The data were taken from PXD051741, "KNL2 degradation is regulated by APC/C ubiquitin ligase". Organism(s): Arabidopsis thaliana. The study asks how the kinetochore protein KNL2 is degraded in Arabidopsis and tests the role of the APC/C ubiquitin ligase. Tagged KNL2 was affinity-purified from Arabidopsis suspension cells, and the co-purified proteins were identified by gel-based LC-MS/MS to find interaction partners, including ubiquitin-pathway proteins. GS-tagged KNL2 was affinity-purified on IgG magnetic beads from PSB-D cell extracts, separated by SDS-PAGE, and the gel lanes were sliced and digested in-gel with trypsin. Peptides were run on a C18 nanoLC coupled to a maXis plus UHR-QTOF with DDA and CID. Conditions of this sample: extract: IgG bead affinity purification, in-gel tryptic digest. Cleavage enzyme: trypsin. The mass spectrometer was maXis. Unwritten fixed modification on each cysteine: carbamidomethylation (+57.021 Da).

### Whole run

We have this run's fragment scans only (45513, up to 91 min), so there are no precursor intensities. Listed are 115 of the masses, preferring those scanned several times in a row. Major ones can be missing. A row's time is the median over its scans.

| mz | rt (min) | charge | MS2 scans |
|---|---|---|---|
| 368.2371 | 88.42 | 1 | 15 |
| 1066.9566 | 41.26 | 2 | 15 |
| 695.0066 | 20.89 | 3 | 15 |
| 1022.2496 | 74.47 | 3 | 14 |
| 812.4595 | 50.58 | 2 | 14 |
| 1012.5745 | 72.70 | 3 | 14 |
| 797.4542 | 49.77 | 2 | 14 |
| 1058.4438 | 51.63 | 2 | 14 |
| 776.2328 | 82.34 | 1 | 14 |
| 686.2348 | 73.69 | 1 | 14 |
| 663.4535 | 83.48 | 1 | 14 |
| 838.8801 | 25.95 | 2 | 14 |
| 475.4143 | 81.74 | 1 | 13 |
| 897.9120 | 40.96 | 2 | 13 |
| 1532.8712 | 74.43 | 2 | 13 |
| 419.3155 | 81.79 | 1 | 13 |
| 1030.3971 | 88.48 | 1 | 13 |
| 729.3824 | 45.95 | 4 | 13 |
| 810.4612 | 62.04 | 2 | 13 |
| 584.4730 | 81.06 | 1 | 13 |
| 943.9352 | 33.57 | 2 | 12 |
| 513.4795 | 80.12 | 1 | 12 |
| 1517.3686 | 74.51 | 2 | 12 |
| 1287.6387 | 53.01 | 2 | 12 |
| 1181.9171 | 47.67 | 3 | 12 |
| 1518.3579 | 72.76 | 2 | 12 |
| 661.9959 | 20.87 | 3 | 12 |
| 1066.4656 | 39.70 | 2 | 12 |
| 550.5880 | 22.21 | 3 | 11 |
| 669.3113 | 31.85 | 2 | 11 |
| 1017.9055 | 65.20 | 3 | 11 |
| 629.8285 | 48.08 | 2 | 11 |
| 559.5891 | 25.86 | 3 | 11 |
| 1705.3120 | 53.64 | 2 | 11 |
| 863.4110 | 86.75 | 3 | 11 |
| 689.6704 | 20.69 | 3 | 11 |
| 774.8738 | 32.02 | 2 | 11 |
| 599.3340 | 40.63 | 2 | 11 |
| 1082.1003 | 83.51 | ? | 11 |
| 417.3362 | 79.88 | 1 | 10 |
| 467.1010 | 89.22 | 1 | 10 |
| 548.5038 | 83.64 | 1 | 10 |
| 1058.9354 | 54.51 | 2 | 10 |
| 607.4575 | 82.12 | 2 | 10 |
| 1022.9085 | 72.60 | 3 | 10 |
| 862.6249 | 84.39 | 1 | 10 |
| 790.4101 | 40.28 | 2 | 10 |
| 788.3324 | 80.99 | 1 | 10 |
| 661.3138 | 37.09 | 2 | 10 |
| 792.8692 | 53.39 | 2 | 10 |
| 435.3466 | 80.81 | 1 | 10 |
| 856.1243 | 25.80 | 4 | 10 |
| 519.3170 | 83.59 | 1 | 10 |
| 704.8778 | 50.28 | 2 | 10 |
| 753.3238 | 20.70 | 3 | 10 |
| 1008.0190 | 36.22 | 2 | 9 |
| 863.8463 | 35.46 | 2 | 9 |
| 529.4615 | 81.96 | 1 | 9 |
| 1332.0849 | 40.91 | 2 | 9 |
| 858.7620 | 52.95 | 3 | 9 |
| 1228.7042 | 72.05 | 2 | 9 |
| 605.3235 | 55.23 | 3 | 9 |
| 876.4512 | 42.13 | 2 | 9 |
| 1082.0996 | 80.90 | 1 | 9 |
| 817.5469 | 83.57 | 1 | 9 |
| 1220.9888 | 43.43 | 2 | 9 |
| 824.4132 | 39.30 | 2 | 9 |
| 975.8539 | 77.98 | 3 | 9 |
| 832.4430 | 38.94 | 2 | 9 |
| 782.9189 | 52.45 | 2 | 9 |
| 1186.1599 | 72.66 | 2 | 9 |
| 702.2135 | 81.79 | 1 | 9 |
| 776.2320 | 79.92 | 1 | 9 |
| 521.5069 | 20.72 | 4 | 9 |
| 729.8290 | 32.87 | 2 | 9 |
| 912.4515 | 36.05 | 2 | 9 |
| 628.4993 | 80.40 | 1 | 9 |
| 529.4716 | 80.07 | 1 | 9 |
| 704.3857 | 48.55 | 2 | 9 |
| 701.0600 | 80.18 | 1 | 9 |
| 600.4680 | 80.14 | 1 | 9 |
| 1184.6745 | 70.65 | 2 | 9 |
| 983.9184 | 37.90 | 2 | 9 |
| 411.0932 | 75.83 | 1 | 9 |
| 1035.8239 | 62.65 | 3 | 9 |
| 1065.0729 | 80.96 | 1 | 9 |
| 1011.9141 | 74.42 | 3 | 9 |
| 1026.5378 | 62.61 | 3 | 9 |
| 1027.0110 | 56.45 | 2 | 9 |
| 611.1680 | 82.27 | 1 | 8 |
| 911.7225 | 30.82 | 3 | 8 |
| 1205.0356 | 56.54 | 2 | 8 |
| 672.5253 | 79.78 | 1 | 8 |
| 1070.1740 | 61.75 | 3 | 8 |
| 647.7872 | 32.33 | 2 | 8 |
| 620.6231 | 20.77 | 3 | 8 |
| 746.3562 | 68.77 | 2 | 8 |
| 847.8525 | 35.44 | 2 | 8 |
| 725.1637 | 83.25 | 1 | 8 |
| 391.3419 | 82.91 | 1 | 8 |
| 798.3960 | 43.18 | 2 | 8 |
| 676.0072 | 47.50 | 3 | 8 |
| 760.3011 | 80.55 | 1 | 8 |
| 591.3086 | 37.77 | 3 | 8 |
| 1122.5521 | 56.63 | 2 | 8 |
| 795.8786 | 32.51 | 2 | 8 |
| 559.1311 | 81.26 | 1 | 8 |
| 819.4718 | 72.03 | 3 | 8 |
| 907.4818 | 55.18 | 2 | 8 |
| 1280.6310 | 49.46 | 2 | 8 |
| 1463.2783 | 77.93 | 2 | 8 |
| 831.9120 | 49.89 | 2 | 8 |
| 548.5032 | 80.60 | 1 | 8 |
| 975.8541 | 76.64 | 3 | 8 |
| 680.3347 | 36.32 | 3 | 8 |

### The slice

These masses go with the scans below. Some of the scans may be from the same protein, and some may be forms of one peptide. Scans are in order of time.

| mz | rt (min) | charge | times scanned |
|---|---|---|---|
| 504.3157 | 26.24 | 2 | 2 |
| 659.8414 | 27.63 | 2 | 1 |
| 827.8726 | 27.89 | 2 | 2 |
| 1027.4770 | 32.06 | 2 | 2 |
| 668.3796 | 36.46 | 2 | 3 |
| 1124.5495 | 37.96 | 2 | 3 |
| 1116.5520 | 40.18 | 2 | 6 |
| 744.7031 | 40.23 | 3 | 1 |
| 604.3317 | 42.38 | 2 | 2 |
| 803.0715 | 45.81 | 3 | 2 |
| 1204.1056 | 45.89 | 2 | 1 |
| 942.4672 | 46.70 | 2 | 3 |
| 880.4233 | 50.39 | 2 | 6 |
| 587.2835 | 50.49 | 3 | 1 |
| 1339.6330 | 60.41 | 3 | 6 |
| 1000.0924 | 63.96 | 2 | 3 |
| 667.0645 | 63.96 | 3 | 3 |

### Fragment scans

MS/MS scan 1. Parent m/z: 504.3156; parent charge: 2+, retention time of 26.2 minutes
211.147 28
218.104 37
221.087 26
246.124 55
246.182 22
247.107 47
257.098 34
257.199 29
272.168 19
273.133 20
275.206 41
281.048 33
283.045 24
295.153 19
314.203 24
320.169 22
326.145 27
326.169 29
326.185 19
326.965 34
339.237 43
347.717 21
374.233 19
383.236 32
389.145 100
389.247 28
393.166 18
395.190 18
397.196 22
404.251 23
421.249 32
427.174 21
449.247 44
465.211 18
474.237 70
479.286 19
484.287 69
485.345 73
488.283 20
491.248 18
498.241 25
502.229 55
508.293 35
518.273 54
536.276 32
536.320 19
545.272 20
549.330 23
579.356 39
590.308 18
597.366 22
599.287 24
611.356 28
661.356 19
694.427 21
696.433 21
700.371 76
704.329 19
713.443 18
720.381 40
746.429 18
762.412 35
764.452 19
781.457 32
Putative IDs: {"ILSPLTHVK": "85%"}
Peak assignments: 246.182 y2, 383.236 y3, 484.287 y4, 597.366 y5, 694.427 y6, 347.717 y6(2+), 781.457 y7, 314.203 b3, 579.356 y5-18

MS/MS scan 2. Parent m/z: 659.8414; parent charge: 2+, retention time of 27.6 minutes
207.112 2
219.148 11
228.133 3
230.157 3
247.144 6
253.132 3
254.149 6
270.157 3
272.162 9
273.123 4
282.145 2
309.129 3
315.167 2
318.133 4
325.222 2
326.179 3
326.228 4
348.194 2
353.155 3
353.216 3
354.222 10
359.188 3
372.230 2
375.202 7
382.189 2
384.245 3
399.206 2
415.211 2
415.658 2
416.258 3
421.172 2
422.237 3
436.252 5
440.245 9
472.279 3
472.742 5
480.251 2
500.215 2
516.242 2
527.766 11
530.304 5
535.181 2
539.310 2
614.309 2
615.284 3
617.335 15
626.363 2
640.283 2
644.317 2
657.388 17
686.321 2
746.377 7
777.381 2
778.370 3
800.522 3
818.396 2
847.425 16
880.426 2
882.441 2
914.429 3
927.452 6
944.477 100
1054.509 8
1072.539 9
Putative IDs: {"FVQPTESNLQR": "99%"}
Peak assignments: 416.258 y3, 530.304 y4, 617.335 y5, 746.377 y6, 847.425 y7, 944.477 y8, 472.742 y8(2+), 1072.539 y9, 247.144 b2, 375.202 b3, 415.211 y7-18(2+), 927.452 y8-17, 527.766 y9-18(2+), 219.148 a2, 228.133 internal VQ, 315.167 internal SNL

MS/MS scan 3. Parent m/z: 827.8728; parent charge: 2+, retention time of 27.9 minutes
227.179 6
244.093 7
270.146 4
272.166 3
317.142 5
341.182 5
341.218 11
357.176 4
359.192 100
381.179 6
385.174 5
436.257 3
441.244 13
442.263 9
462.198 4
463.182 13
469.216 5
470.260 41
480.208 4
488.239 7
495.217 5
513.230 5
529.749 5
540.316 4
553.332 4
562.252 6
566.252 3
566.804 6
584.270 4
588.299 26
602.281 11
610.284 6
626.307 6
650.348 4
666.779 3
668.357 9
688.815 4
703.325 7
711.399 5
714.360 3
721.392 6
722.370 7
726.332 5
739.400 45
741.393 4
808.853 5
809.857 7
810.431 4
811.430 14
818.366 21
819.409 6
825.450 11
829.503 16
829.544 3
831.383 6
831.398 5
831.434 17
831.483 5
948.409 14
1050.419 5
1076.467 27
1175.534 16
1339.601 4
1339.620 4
Putative IDs: {"QSTYVQMNDPSAGEK": "90%"}
Peak assignments: 588.299 y6, 703.325 y7, 948.409 y9, 1076.467 y10, 1175.534 y11, 317.142 b3, 480.208 b4, 462.198 b4-18, 463.182 b4-17, 562.252 b5-17, 1050.419 b9-17

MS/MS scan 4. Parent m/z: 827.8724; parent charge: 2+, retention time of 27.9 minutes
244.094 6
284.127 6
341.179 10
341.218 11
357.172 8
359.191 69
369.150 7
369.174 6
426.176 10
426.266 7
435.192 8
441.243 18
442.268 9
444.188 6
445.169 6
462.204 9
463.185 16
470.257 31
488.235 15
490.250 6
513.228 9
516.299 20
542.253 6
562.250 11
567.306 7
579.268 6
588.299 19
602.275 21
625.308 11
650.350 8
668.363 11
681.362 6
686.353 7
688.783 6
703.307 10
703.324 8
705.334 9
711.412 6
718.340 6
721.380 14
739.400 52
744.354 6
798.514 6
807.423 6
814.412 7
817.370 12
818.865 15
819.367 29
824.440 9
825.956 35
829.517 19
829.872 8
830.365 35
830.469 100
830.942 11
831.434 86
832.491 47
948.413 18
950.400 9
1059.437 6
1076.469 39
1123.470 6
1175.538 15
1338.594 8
Same precursor as scan 3 and at about the same time. Shared peaks include that scan's y6, y7, y9, y10 and y11.
Putative IDs: {"QSTYVQMNDPSAGEK": "99%"}
Peak assignments: 588.299 y6, 703.324 y7, 817.370 y8, 948.413 y9, 1076.469 y10, 1175.538 y11, 1338.594 y12, 1059.437 y10-17, 462.204 b4-18, 463.185 b4-17, 562.250 b5-17, 818.865 p-18(2+), 819.367 p-17(2+)

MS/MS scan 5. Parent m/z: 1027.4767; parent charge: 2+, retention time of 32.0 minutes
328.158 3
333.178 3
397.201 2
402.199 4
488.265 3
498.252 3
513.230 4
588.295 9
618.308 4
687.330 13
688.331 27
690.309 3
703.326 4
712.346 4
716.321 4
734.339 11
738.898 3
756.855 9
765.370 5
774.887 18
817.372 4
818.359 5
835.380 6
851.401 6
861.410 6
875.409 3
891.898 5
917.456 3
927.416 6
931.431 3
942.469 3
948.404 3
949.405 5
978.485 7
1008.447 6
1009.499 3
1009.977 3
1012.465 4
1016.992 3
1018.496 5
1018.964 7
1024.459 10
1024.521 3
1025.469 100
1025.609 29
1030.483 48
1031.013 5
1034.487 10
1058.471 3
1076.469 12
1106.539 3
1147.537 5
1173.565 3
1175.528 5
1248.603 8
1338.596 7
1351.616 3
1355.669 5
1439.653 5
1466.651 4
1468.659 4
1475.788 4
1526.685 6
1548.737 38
Relative to scan 3, this peptide measures about 399.21 Da heavier. The peaks in common include scan 3's y6, y7, y9, y10 and y11.
Putative IDs: {"SLAQQSTYVQMNDPSAGEK": "99%"}
Peak assignments: 333.178 y3, 588.295 y6, 703.326 y7, 817.372 y8, 948.404 y9, 1076.469 y10, 1175.528 y11, 1338.596 y12, 1439.653 y13, 1526.685 y14, 891.898 y16(2+), 927.416 y17(2+), 978.485 b9, 1106.539 b10, 1351.616 b12, 1466.651 b13, 1058.471 y10-18, 861.410 b8-18, 1018.964 p-17(2+)

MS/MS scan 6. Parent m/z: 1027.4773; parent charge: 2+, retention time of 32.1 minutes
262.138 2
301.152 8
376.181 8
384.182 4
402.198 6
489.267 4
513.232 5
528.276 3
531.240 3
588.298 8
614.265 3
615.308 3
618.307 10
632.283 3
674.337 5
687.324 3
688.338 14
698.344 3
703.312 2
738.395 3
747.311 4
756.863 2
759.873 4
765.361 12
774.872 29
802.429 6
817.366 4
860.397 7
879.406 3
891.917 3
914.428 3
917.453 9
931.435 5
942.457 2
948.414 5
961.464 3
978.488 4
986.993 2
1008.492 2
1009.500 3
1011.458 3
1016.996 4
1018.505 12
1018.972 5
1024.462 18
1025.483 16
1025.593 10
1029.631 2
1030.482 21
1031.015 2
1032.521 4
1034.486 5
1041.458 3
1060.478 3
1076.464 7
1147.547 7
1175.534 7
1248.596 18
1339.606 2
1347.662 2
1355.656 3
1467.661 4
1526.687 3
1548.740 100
Same precursor as scan 5 and at about the same time. Shared peaks include scan 5's b9, y6, y8, y9, y10, y11 and y14.
Putative IDs: {"SLAQQSTYVQMNDPSAGEK": "90%"}
Peak assignments: 588.298 y6, 817.366 y8, 948.414 y9, 1076.464 y10, 1175.534 y11, 1526.687 y14, 528.276 b5, 615.308 b6, 978.488 b9, 698.344 b7-18, 961.464 b9-17, 1018.972 p-17(2+)

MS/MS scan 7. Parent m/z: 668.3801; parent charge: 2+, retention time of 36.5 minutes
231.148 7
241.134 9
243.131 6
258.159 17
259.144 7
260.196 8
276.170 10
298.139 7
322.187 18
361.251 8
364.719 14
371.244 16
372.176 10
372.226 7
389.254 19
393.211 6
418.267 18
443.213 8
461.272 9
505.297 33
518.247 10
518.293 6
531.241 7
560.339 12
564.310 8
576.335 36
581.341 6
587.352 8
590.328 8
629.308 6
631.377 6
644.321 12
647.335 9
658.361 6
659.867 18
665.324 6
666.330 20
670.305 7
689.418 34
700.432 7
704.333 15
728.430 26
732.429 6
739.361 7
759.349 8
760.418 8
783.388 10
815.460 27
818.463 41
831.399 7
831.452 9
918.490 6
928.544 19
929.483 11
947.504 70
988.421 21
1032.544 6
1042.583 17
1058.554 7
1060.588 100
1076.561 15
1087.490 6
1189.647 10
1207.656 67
Putative IDs: {"KFLEELASGTLK": "99%"}
Peak assignments: 260.196 y2, 418.267 y4, 505.297 y5, 576.335 y6, 689.418 y7, 818.463 y8, 947.504 y9, 1060.588 y10, 1207.656 y11, 276.170 b2, 389.254 b3, 518.293 b4, 647.335 b5, 760.418 b6, 831.452 b7, 918.490 b8, 1076.561 b10, 1189.647 b11, 929.483 y9-18, 1042.583 y10-18, 258.159 b2-18, 259.144 b2-17, 371.244 b3-18, 372.226 b3-17, 1058.554 b10-18, 732.429 a6, 659.867 p-17(2+), 372.176 internal LEE, 443.213 internal EELA

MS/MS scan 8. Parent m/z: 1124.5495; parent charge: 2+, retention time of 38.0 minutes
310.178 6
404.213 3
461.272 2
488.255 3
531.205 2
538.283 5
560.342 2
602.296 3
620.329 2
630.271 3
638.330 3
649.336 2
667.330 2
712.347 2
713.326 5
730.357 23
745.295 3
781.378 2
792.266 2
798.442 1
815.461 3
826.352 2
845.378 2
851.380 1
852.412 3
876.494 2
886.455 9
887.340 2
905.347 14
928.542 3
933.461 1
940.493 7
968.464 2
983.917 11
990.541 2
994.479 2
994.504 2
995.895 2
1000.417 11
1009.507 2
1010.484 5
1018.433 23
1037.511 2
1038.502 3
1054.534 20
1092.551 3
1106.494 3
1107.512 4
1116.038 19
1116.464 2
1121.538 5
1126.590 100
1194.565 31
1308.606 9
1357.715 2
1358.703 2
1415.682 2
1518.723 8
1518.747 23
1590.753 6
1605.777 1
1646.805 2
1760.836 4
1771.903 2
Putative IDs: {"M[Oxidation]LNLNQPLNPSGTANEEVYK": "99%"}
Peak assignments: 310.178 y2, 538.283 y4, 667.330 y5, 781.378 y6, 852.412 y7, 1010.484 y9, 1194.565 y11, 1308.606 y12, 1518.747 y14, 1646.805 y15, 1760.836 y16, 994.479 y18(2+), 488.255 b4, 602.296 b5, 730.357 b6, 940.493 b8, 1054.534 b9, 712.347 b6-18, 713.326 b6-17, 876.494 b8-64, 990.541 b9-64, 1037.511 b9-17, 1092.551 p-64(2+), 1116.038 p-17(2+)

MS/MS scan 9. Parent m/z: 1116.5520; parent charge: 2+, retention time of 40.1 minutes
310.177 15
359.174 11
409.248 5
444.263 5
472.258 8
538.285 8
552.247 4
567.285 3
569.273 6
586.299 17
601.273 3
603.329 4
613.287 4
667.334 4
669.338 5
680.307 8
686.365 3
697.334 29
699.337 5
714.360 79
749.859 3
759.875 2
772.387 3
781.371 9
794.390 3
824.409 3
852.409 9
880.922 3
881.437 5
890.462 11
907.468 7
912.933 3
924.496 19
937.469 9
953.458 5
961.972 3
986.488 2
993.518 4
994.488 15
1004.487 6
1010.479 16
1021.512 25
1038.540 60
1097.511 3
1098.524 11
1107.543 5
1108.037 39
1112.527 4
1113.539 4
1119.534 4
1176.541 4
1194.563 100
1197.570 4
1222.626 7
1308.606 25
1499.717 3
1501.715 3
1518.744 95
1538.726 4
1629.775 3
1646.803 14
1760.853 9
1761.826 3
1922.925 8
Against scan 8, the neutral mass is about 16.00 Da lighter. Shared peaks include scan 8's y7, y9, y11, y12, y14, y15, y16 and y18(2+). Shifted by that mass: scan 8's b4 to 472.258, b5 to 586.299, b6 to 714.360, b8 to 924.496, b9 to 1038.540.
Putative IDs: {"MLNLNQPLNPSGTANEEVYK": "99%"}
Peak assignments: 310.177 y2, 409.248 y3, 538.285 y4, 667.334 y5, 781.371 y6, 852.409 y7, 953.458 y8, 1010.479 y9, 1097.511 y10, 1194.563 y11, 1308.606 y12, 1518.744 y14, 759.875 y14(2+), 1646.803 y15, 1760.853 y16, 880.922 y16(2+), 937.469 y17(2+), 994.488 y18(2+), 359.174 b3, 472.258 b4, 586.299 b5, 714.360 b6, 924.496 b8, 1038.540 b9, 1222.626 b11, 1922.925 b18, 1501.715 y14-17, 1629.775 y15-17, 569.273 b5-17, 697.334 b6-17, 794.390 b7-17, 907.468 b8-17, 1021.512 b9-17, 444.263 a4, 686.365 a6, 1107.543 p-18(2+), 1108.037 p-17(2+)

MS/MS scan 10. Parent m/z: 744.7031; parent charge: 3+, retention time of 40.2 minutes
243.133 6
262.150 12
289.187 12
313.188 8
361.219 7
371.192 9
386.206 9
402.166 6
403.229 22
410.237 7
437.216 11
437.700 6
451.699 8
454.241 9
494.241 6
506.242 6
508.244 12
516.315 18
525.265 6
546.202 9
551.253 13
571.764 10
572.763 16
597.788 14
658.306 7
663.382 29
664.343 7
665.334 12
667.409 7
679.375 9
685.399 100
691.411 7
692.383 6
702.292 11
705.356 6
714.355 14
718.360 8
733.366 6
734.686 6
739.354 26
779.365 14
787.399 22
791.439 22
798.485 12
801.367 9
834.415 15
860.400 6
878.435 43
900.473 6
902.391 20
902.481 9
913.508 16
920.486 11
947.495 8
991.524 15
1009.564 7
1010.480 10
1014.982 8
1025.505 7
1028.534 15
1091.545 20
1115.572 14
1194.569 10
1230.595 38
Same neutral mass as scan 9, at another charge and at about the same time. Shared peaks include scan 9's b6, y9 and y11.
Putative IDs: {"MLNLNQPLNPSGTANEEVYK": "60%"}
Peak assignments: 1010.480 y9, 1194.569 y11, 597.788 y11(2+), 714.355 b6, 834.415 y7-18, 454.241 b4-18

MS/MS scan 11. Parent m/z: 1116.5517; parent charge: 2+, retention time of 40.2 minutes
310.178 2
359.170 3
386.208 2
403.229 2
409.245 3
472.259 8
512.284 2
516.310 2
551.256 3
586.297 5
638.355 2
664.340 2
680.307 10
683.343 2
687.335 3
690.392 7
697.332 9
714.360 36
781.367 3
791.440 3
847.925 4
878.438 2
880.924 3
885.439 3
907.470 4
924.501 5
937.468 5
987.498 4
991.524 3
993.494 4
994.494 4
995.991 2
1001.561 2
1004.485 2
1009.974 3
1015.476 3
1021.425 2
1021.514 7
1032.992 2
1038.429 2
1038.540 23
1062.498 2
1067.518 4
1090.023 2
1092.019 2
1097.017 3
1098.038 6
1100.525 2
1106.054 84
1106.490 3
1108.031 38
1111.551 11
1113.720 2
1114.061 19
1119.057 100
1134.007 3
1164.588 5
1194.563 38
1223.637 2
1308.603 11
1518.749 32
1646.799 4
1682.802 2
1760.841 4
The same precursor as scan 9 and at about the same time. Recurring here: scan 9's y11, y12, y14, y15, y16, y16(2+), y17(2+) and y18(2+).
Putative IDs: {"MLNLNQPLNPSGTANEEVYK": "99%"}
Peak assignments: 310.178 y2, 409.245 y3, 781.367 y6, 1194.563 y11, 1308.603 y12, 1518.749 y14, 1646.799 y15, 1760.841 y16, 880.924 y16(2+), 937.468 y17(2+), 994.494 y18(2+), 359.170 b3, 472.259 b4, 586.297 b5, 714.360 b6, 924.501 b8, 1038.540 b9, 697.332 b6-17, 907.470 b8-17, 1021.514 b9-17, 1108.031 p-17(2+)

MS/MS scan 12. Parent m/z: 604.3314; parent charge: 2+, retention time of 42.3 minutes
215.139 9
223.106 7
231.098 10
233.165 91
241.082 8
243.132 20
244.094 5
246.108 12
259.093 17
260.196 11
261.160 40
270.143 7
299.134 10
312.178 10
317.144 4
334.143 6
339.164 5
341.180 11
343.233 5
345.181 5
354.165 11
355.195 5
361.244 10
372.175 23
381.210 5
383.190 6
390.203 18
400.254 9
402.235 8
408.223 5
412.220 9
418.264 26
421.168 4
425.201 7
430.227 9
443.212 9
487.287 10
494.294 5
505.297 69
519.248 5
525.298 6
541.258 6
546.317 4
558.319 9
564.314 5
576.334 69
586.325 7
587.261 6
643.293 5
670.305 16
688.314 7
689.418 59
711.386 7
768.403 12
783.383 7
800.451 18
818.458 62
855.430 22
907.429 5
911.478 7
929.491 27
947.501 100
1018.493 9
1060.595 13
Compared with scan 7, the neutral mass is about 128.10 Da lighter. The peaks in common include that scan's y2, y4, y5, y6, y7, y8, y9 and y10. Shifted by that mass: scan 7's b3 to 261.160 (b2 here), b4 to 390.203 (b3 here), b5 to 519.248 (b4 here).
Putative IDs: {"FLEELASGTLK": "99%"}
Peak assignments: 260.196 y2, 361.244 y3, 418.264 y4, 505.297 y5, 576.334 y6, 689.418 y7, 818.458 y8, 947.501 y9, 1060.595 y10, 261.160 b2, 390.203 b3, 519.248 b4, 343.233 y3-18, 400.254 y4-18, 487.287 y5-18, 558.319 y6-18, 800.451 y8-18, 929.491 y9-18, 233.165 a2, 215.139 internal TL, 231.098 internal EE-28, 241.082 internal EE-18, 243.132 internal LE, 246.108 internal SGT, 259.093 internal EE, 317.144 internal ASGT, 354.165 internal LEE-18, 372.175 internal LEE, 443.212 internal EELA
Likely also present: STYSGFELFR/2 at m/z 603.79, with 564.314 y4, 768.403 y6, 855.430 y7, 1018.493 y8

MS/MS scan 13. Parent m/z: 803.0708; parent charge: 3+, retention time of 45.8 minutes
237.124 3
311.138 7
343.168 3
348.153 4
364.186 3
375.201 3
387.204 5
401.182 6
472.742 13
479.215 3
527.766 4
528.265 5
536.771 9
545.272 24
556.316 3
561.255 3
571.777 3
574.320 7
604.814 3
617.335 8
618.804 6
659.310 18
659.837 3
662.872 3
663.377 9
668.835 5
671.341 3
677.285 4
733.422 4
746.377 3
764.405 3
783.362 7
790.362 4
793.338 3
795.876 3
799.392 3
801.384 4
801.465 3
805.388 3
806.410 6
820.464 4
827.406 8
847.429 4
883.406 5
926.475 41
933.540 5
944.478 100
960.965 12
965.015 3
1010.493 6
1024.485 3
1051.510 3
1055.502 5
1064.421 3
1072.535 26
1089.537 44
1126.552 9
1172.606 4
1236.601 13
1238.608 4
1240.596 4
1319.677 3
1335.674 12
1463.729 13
Relative to scan 2, the neutral mass is about 1088.52 Da heavier. Recurring here: that scan's y5, y6, y7, y8, y8(2+) and y9. Moved by the same mass: that scan's b2 to 1335.674 (b12 here), b3 to 1463.729 (b13 here).
Putative IDs: {"[Gln->pyro-Glu]-QPVHDVPAVYFVQPTESNLQR": "99%"}
Peak assignments: 617.335 y5, 746.377 y6, 847.429 y7, 944.478 y8, 472.742 y8(2+), 1072.535 y9, 536.771 y9(2+), 659.837 y11(2+), 659.310 b6, 827.406 b8, 926.475 b9, 1089.537 b10, 545.272 b10(2+), 1236.601 b11, 618.804 b11(2+), 1335.674 b12, 1463.729 b13, 1055.502 y9-17, 527.766 y9-18(2+), 311.138 internal YF, 375.201 internal FVQ, 528.265 y9-18(2+) isotope

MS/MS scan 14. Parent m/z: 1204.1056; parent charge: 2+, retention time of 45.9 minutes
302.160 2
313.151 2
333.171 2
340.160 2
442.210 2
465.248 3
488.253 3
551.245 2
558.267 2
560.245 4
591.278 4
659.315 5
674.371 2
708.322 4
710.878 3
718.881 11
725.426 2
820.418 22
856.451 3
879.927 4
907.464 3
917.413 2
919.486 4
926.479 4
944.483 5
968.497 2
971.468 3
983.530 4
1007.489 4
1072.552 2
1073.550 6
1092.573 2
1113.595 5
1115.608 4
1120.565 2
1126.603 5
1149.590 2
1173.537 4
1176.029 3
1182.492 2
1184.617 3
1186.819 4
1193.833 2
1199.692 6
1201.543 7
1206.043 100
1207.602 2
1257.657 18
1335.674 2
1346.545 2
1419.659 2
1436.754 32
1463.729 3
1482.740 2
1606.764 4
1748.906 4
The same neutral mass as scan 13, in a different charge state and at about the same time. Recurring here: that scan's b6, b9, b12, b13, y8 and y9.
Putative IDs: {"[Gln->pyro-Glu]-QPVHDVPAVYFVQPTESNLQR": "90%"}
Peak assignments: 944.483 y8, 1072.552 y9, 1748.906 y15, 560.245 b5, 659.315 b6, 926.479 b9, 1335.674 b12, 1463.729 b13

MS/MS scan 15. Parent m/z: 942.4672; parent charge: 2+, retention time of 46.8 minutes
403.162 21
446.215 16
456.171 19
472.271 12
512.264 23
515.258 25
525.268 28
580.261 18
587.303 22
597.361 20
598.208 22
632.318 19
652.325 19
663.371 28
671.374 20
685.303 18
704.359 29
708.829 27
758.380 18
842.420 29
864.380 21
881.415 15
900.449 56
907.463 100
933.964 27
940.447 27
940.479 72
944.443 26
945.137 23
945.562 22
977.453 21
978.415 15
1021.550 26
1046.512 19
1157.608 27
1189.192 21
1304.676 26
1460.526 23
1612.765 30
Putative IDs: {"SLYDTFHLNFSSSIPR": "90%"}
Peak assignments: 907.463 y8, 1157.608 y10, 1304.676 y11, 580.261 b5, 864.380 b7, 1612.765 b14, 512.264 internal FHLN

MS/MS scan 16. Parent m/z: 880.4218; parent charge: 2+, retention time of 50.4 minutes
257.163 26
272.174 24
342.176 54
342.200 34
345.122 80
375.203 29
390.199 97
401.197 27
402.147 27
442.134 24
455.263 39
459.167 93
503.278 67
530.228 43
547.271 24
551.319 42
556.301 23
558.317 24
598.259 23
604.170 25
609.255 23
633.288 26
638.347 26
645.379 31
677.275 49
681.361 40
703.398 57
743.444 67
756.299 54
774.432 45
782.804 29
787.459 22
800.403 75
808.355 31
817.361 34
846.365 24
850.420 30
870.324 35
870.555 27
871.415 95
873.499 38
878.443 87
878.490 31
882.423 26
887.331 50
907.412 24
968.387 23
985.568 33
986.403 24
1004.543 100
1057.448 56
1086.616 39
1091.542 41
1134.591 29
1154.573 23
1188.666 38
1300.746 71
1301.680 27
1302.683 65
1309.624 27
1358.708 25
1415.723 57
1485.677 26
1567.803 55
Putative IDs: {"CPSGGPAEMVASLLDQK": "99%"}
Peak assignments: 390.199 y3, 503.278 y4, 703.398 y6, 774.432 y7, 873.499 y8, 1004.543 y9, 1301.680 y12, 1358.708 y13, 1415.723 y14, 800.403 y16(2+), 345.122 b3, 402.147 b4, 459.167 b5, 756.299 b8, 887.331 b9, 986.403 b10, 1057.448 b11, 1485.677 b15, 257.163 y2-18, 609.255 b7-18, 968.387 b10-18, 871.415 p-18(2+), 342.200 internal LLD

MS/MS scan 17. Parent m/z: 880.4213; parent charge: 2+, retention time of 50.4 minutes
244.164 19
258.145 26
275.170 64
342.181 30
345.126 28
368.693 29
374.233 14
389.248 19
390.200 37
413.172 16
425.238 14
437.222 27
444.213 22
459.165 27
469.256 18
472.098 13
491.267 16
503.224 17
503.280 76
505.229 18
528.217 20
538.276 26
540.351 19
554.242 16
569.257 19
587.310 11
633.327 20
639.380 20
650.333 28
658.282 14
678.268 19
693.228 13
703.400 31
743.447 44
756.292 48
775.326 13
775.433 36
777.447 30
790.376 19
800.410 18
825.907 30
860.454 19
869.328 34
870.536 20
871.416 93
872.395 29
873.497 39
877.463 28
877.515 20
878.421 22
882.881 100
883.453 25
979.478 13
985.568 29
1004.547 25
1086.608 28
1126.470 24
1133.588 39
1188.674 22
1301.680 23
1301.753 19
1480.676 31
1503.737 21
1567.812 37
Same precursor as scan 16 and at about the same time. Recurring here: that scan's b8, y3, y4, y6, y8, y9, y12 and y16(2+).
Putative IDs: {"CPSGGPAEMVASLLDQK": "99%"}
Peak assignments: 275.170 y2, 390.200 y3, 503.280 y4, 703.400 y6, 873.497 y8, 1004.547 y9, 1133.588 y10, 1301.680 y12, 800.410 y16(2+), 345.126 b3, 459.165 b5, 756.292 b8, 258.145 y2-17, 869.328 b9-18, 1126.470 b12-18, 871.416 p-18(2+)

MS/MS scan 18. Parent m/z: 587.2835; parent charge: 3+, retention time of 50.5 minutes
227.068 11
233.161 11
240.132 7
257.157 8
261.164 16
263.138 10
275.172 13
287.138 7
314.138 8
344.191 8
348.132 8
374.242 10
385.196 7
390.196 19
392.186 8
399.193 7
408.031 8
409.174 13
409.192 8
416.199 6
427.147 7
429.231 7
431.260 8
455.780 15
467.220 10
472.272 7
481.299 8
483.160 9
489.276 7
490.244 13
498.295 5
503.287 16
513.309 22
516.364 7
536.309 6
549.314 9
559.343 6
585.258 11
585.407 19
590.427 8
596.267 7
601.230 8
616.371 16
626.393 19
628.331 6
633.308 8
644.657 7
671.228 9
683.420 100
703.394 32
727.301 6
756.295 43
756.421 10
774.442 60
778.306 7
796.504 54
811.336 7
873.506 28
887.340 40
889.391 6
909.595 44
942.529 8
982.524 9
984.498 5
Same neutral mass as scan 16, in a different charge state and at about the same time. The peaks in common include scan 16's b8, b9, y3, y4, y6, y7 and y8.
Putative IDs: {"CPSGGPAEMVASLLDQK": "99%"}
Peak assignments: 275.172 y2, 390.196 y3, 503.287 y4, 616.371 y5, 703.394 y6, 774.442 y7, 873.506 y8, 756.295 b8, 887.340 b9, 756.421 y7-18

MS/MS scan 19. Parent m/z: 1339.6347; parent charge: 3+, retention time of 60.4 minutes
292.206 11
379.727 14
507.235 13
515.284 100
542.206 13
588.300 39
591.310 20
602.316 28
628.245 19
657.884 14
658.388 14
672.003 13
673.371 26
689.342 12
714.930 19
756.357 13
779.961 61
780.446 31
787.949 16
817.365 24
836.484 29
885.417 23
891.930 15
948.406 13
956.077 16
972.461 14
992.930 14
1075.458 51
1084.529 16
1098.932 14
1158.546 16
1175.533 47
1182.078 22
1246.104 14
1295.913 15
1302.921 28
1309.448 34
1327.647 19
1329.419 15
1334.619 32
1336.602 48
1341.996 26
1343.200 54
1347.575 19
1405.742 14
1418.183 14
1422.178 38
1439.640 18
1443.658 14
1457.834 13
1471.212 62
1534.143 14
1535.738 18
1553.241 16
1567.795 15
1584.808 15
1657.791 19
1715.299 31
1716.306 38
Compared with scan 6, the neutral mass is about 1962.94 Da heavier. Shared peaks include that scan's y6, y8, y9 and y11.
Putative IDs: {"VHDQYLEFVTLEDNLFSLAQQSTYVQMNDPSAGEK": "90%"}
Peak assignments: 588.300 y6, 817.365 y8, 948.406 y9, 1175.533 y11, 1439.640 y13, 1336.602 y24(2+), 1443.658 y26(2+), 756.357 b6, 885.417 b7, 1182.078 b20(2+), 1246.104 b21(2+), 1471.212 b25(2+), 1657.791 b28(2+), 1715.299 b29(2+), 1327.647 b11-18

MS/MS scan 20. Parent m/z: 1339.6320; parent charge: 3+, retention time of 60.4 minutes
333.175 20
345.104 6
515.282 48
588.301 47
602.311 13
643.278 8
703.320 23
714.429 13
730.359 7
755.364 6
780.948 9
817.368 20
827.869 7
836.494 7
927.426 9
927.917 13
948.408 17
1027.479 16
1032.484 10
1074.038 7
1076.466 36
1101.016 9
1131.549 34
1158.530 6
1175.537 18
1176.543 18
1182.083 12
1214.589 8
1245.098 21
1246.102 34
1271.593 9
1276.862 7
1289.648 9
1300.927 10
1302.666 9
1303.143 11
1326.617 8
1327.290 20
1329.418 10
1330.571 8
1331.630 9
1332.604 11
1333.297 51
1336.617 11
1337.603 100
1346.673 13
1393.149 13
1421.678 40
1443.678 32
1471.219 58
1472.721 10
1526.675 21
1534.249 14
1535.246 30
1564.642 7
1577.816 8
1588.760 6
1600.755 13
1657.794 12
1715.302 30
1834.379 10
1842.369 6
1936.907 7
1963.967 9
The same precursor as scan 19 and at about the same time. Recurring here: scan 19's b28(2+), b29(2+), y6, y8, y9, y11, y24(2+) and y26(2+).
Putative IDs: {"VHDQYLEFVTLEDNLFSLAQQSTYVQMNDPSAGEK": "99%"}
Peak assignments: 333.175 y3, 588.301 y6, 703.320 y7, 817.368 y8, 948.408 y9, 1076.466 y10, 1175.537 y11, 1526.675 y14, 827.869 y15(2+), 927.426 y17(2+), 1027.479 y19(2+), 1101.016 y20(2+), 1214.589 y22(2+), 1336.617 y24(2+), 1393.149 y25(2+), 1443.678 y26(2+), 643.278 b5, 1032.484 b8, 1131.549 b9, 1963.967 b16, 1182.083 b20(2+), 1246.102 b21(2+), 1289.648 b22(2+), 1421.678 b24(2+), 1471.219 b25(2+), 1535.246 b26(2+), 1600.755 b27(2+), 1657.794 b28(2+), 1715.302 b29(2+), 1158.530 y11-17, 1074.038 b18-17(2+), 1331.630 b23-17(2+), 1834.379 b32-17(2+), 1176.543 y11 isotope

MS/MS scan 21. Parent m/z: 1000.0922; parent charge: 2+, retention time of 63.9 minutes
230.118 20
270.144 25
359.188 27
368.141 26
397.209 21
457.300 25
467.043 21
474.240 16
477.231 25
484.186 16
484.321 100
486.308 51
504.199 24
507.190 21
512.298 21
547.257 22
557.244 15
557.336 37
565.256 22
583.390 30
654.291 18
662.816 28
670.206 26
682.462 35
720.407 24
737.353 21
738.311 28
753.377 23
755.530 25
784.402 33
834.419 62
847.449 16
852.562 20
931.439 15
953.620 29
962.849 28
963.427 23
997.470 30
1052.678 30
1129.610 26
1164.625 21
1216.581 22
Putative IDs: {"VASGLFCVLVTLGVVPVIR": "90%"}
Peak assignments: 484.321 y4, 583.390 y5, 682.462 y6, 852.562 y8, 1052.678 y10, 834.419 b8, 1129.610 b11-18

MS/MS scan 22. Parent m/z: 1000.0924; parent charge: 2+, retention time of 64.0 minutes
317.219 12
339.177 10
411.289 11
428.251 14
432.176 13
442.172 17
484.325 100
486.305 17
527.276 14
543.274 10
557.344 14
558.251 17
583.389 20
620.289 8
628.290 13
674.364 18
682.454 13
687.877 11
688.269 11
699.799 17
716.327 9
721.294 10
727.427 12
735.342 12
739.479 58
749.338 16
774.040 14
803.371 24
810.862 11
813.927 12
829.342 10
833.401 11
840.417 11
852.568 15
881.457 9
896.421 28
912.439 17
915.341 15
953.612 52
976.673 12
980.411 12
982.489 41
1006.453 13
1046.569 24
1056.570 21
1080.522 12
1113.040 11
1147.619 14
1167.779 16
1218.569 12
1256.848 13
The same precursor as scan 21 and at about the same time. The peaks in common include that scan's y4, y5, y6 and y8.
Putative IDs: {"VASGLFCVLVTLGVVPVIR": "90%"}
Peak assignments: 484.325 y4, 583.389 y5, 682.454 y6, 739.479 y7, 852.568 y8, 953.612 y9, 428.251 b5, 735.342 b7, 1046.569 b10, 1147.619 b11

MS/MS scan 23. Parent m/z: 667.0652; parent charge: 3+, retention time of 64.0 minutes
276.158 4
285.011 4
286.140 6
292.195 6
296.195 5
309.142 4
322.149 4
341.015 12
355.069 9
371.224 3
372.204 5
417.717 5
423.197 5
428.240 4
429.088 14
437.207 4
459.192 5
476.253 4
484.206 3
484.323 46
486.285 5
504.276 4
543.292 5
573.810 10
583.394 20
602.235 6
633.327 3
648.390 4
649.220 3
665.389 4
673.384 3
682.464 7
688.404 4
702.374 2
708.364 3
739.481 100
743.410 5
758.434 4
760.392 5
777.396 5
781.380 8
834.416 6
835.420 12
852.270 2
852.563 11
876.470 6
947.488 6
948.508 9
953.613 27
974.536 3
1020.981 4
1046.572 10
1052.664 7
Same neutral mass as scan 22, in a different charge state and at about the same time. The peaks in common include that scan's b10, y4, y5, y6, y7, y8 and y9.
Putative IDs: {"VASGLFCVLVTLGVVPVIR": "90%"}
Peak assignments: 484.323 y4, 583.394 y5, 292.195 y5(2+), 682.464 y6, 739.481 y7, 852.563 y8, 953.613 y9, 1052.664 y10, 834.416 b8, 947.488 b9, 1046.572 b10, 296.195 internal VVP

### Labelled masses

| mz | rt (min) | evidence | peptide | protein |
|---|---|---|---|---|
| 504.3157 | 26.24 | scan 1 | ILSPLTHVK | SLY1 |
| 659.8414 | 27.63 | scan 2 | FVQPTESNLQR | SLY1 |
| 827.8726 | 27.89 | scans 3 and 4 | QSTYVQMNDPSAGEK | SLY1 |
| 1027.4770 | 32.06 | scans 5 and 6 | SLAQQSTYVQMNDPSAGEK | SLY1 |
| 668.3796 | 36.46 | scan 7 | KFLEELASGTLK | SLY1 |
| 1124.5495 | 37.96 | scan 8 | M[Oxidation]LNLNQPLNPSGTANEEVYK | SLY1 |
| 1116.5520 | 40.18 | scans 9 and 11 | MLNLNQPLNPSGTANEEVYK | SLY1 |
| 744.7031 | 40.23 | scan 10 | MLNLNQPLNPSGTANEEVYK (uncertain) | SLY1, if the peptide is right |
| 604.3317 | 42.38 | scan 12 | FLEELASGTLK | SLY1 |
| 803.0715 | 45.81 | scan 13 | [Gln->pyro-Glu]-QPVHDVPAVYFVQPTESNLQR | SLY1 |
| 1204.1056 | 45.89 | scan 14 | [Gln->pyro-Glu]-QPVHDVPAVYFVQPTESNLQR | SLY1 |
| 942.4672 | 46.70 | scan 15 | SLYDTFHLNFSSSIPR | SLY1 |
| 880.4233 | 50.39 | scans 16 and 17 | CPSGGPAEMVASLLDQK | SLY1 |
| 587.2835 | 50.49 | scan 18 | CPSGGPAEMVASLLDQK | SLY1 |
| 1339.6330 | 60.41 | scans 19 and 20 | VHDQYLEFVTLEDNLFSLAQQSTYVQMNDPSAGEK | SLY1 |
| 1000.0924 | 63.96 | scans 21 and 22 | VASGLFCVLVTLGVVPVIR | SLY1 |
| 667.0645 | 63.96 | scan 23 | VASGLFCVLVTLGVVPVIR | SLY1 |

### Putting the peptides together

- Scans 1, 2, 3, 4, 5, 6, 7, 8, 9, 11, 12, 13, 14, 15, 16, 17, 18, 19, 20, 21, 22 and 23: 12 peptides of SEC1 family transport protein SLY1 (SLY1, Q9SL48). These scans cover residues 16-35, 46-54, 72-92, 100-127, 137-171 and 180-215 of its 627 residues. Scan 10 may belong here too.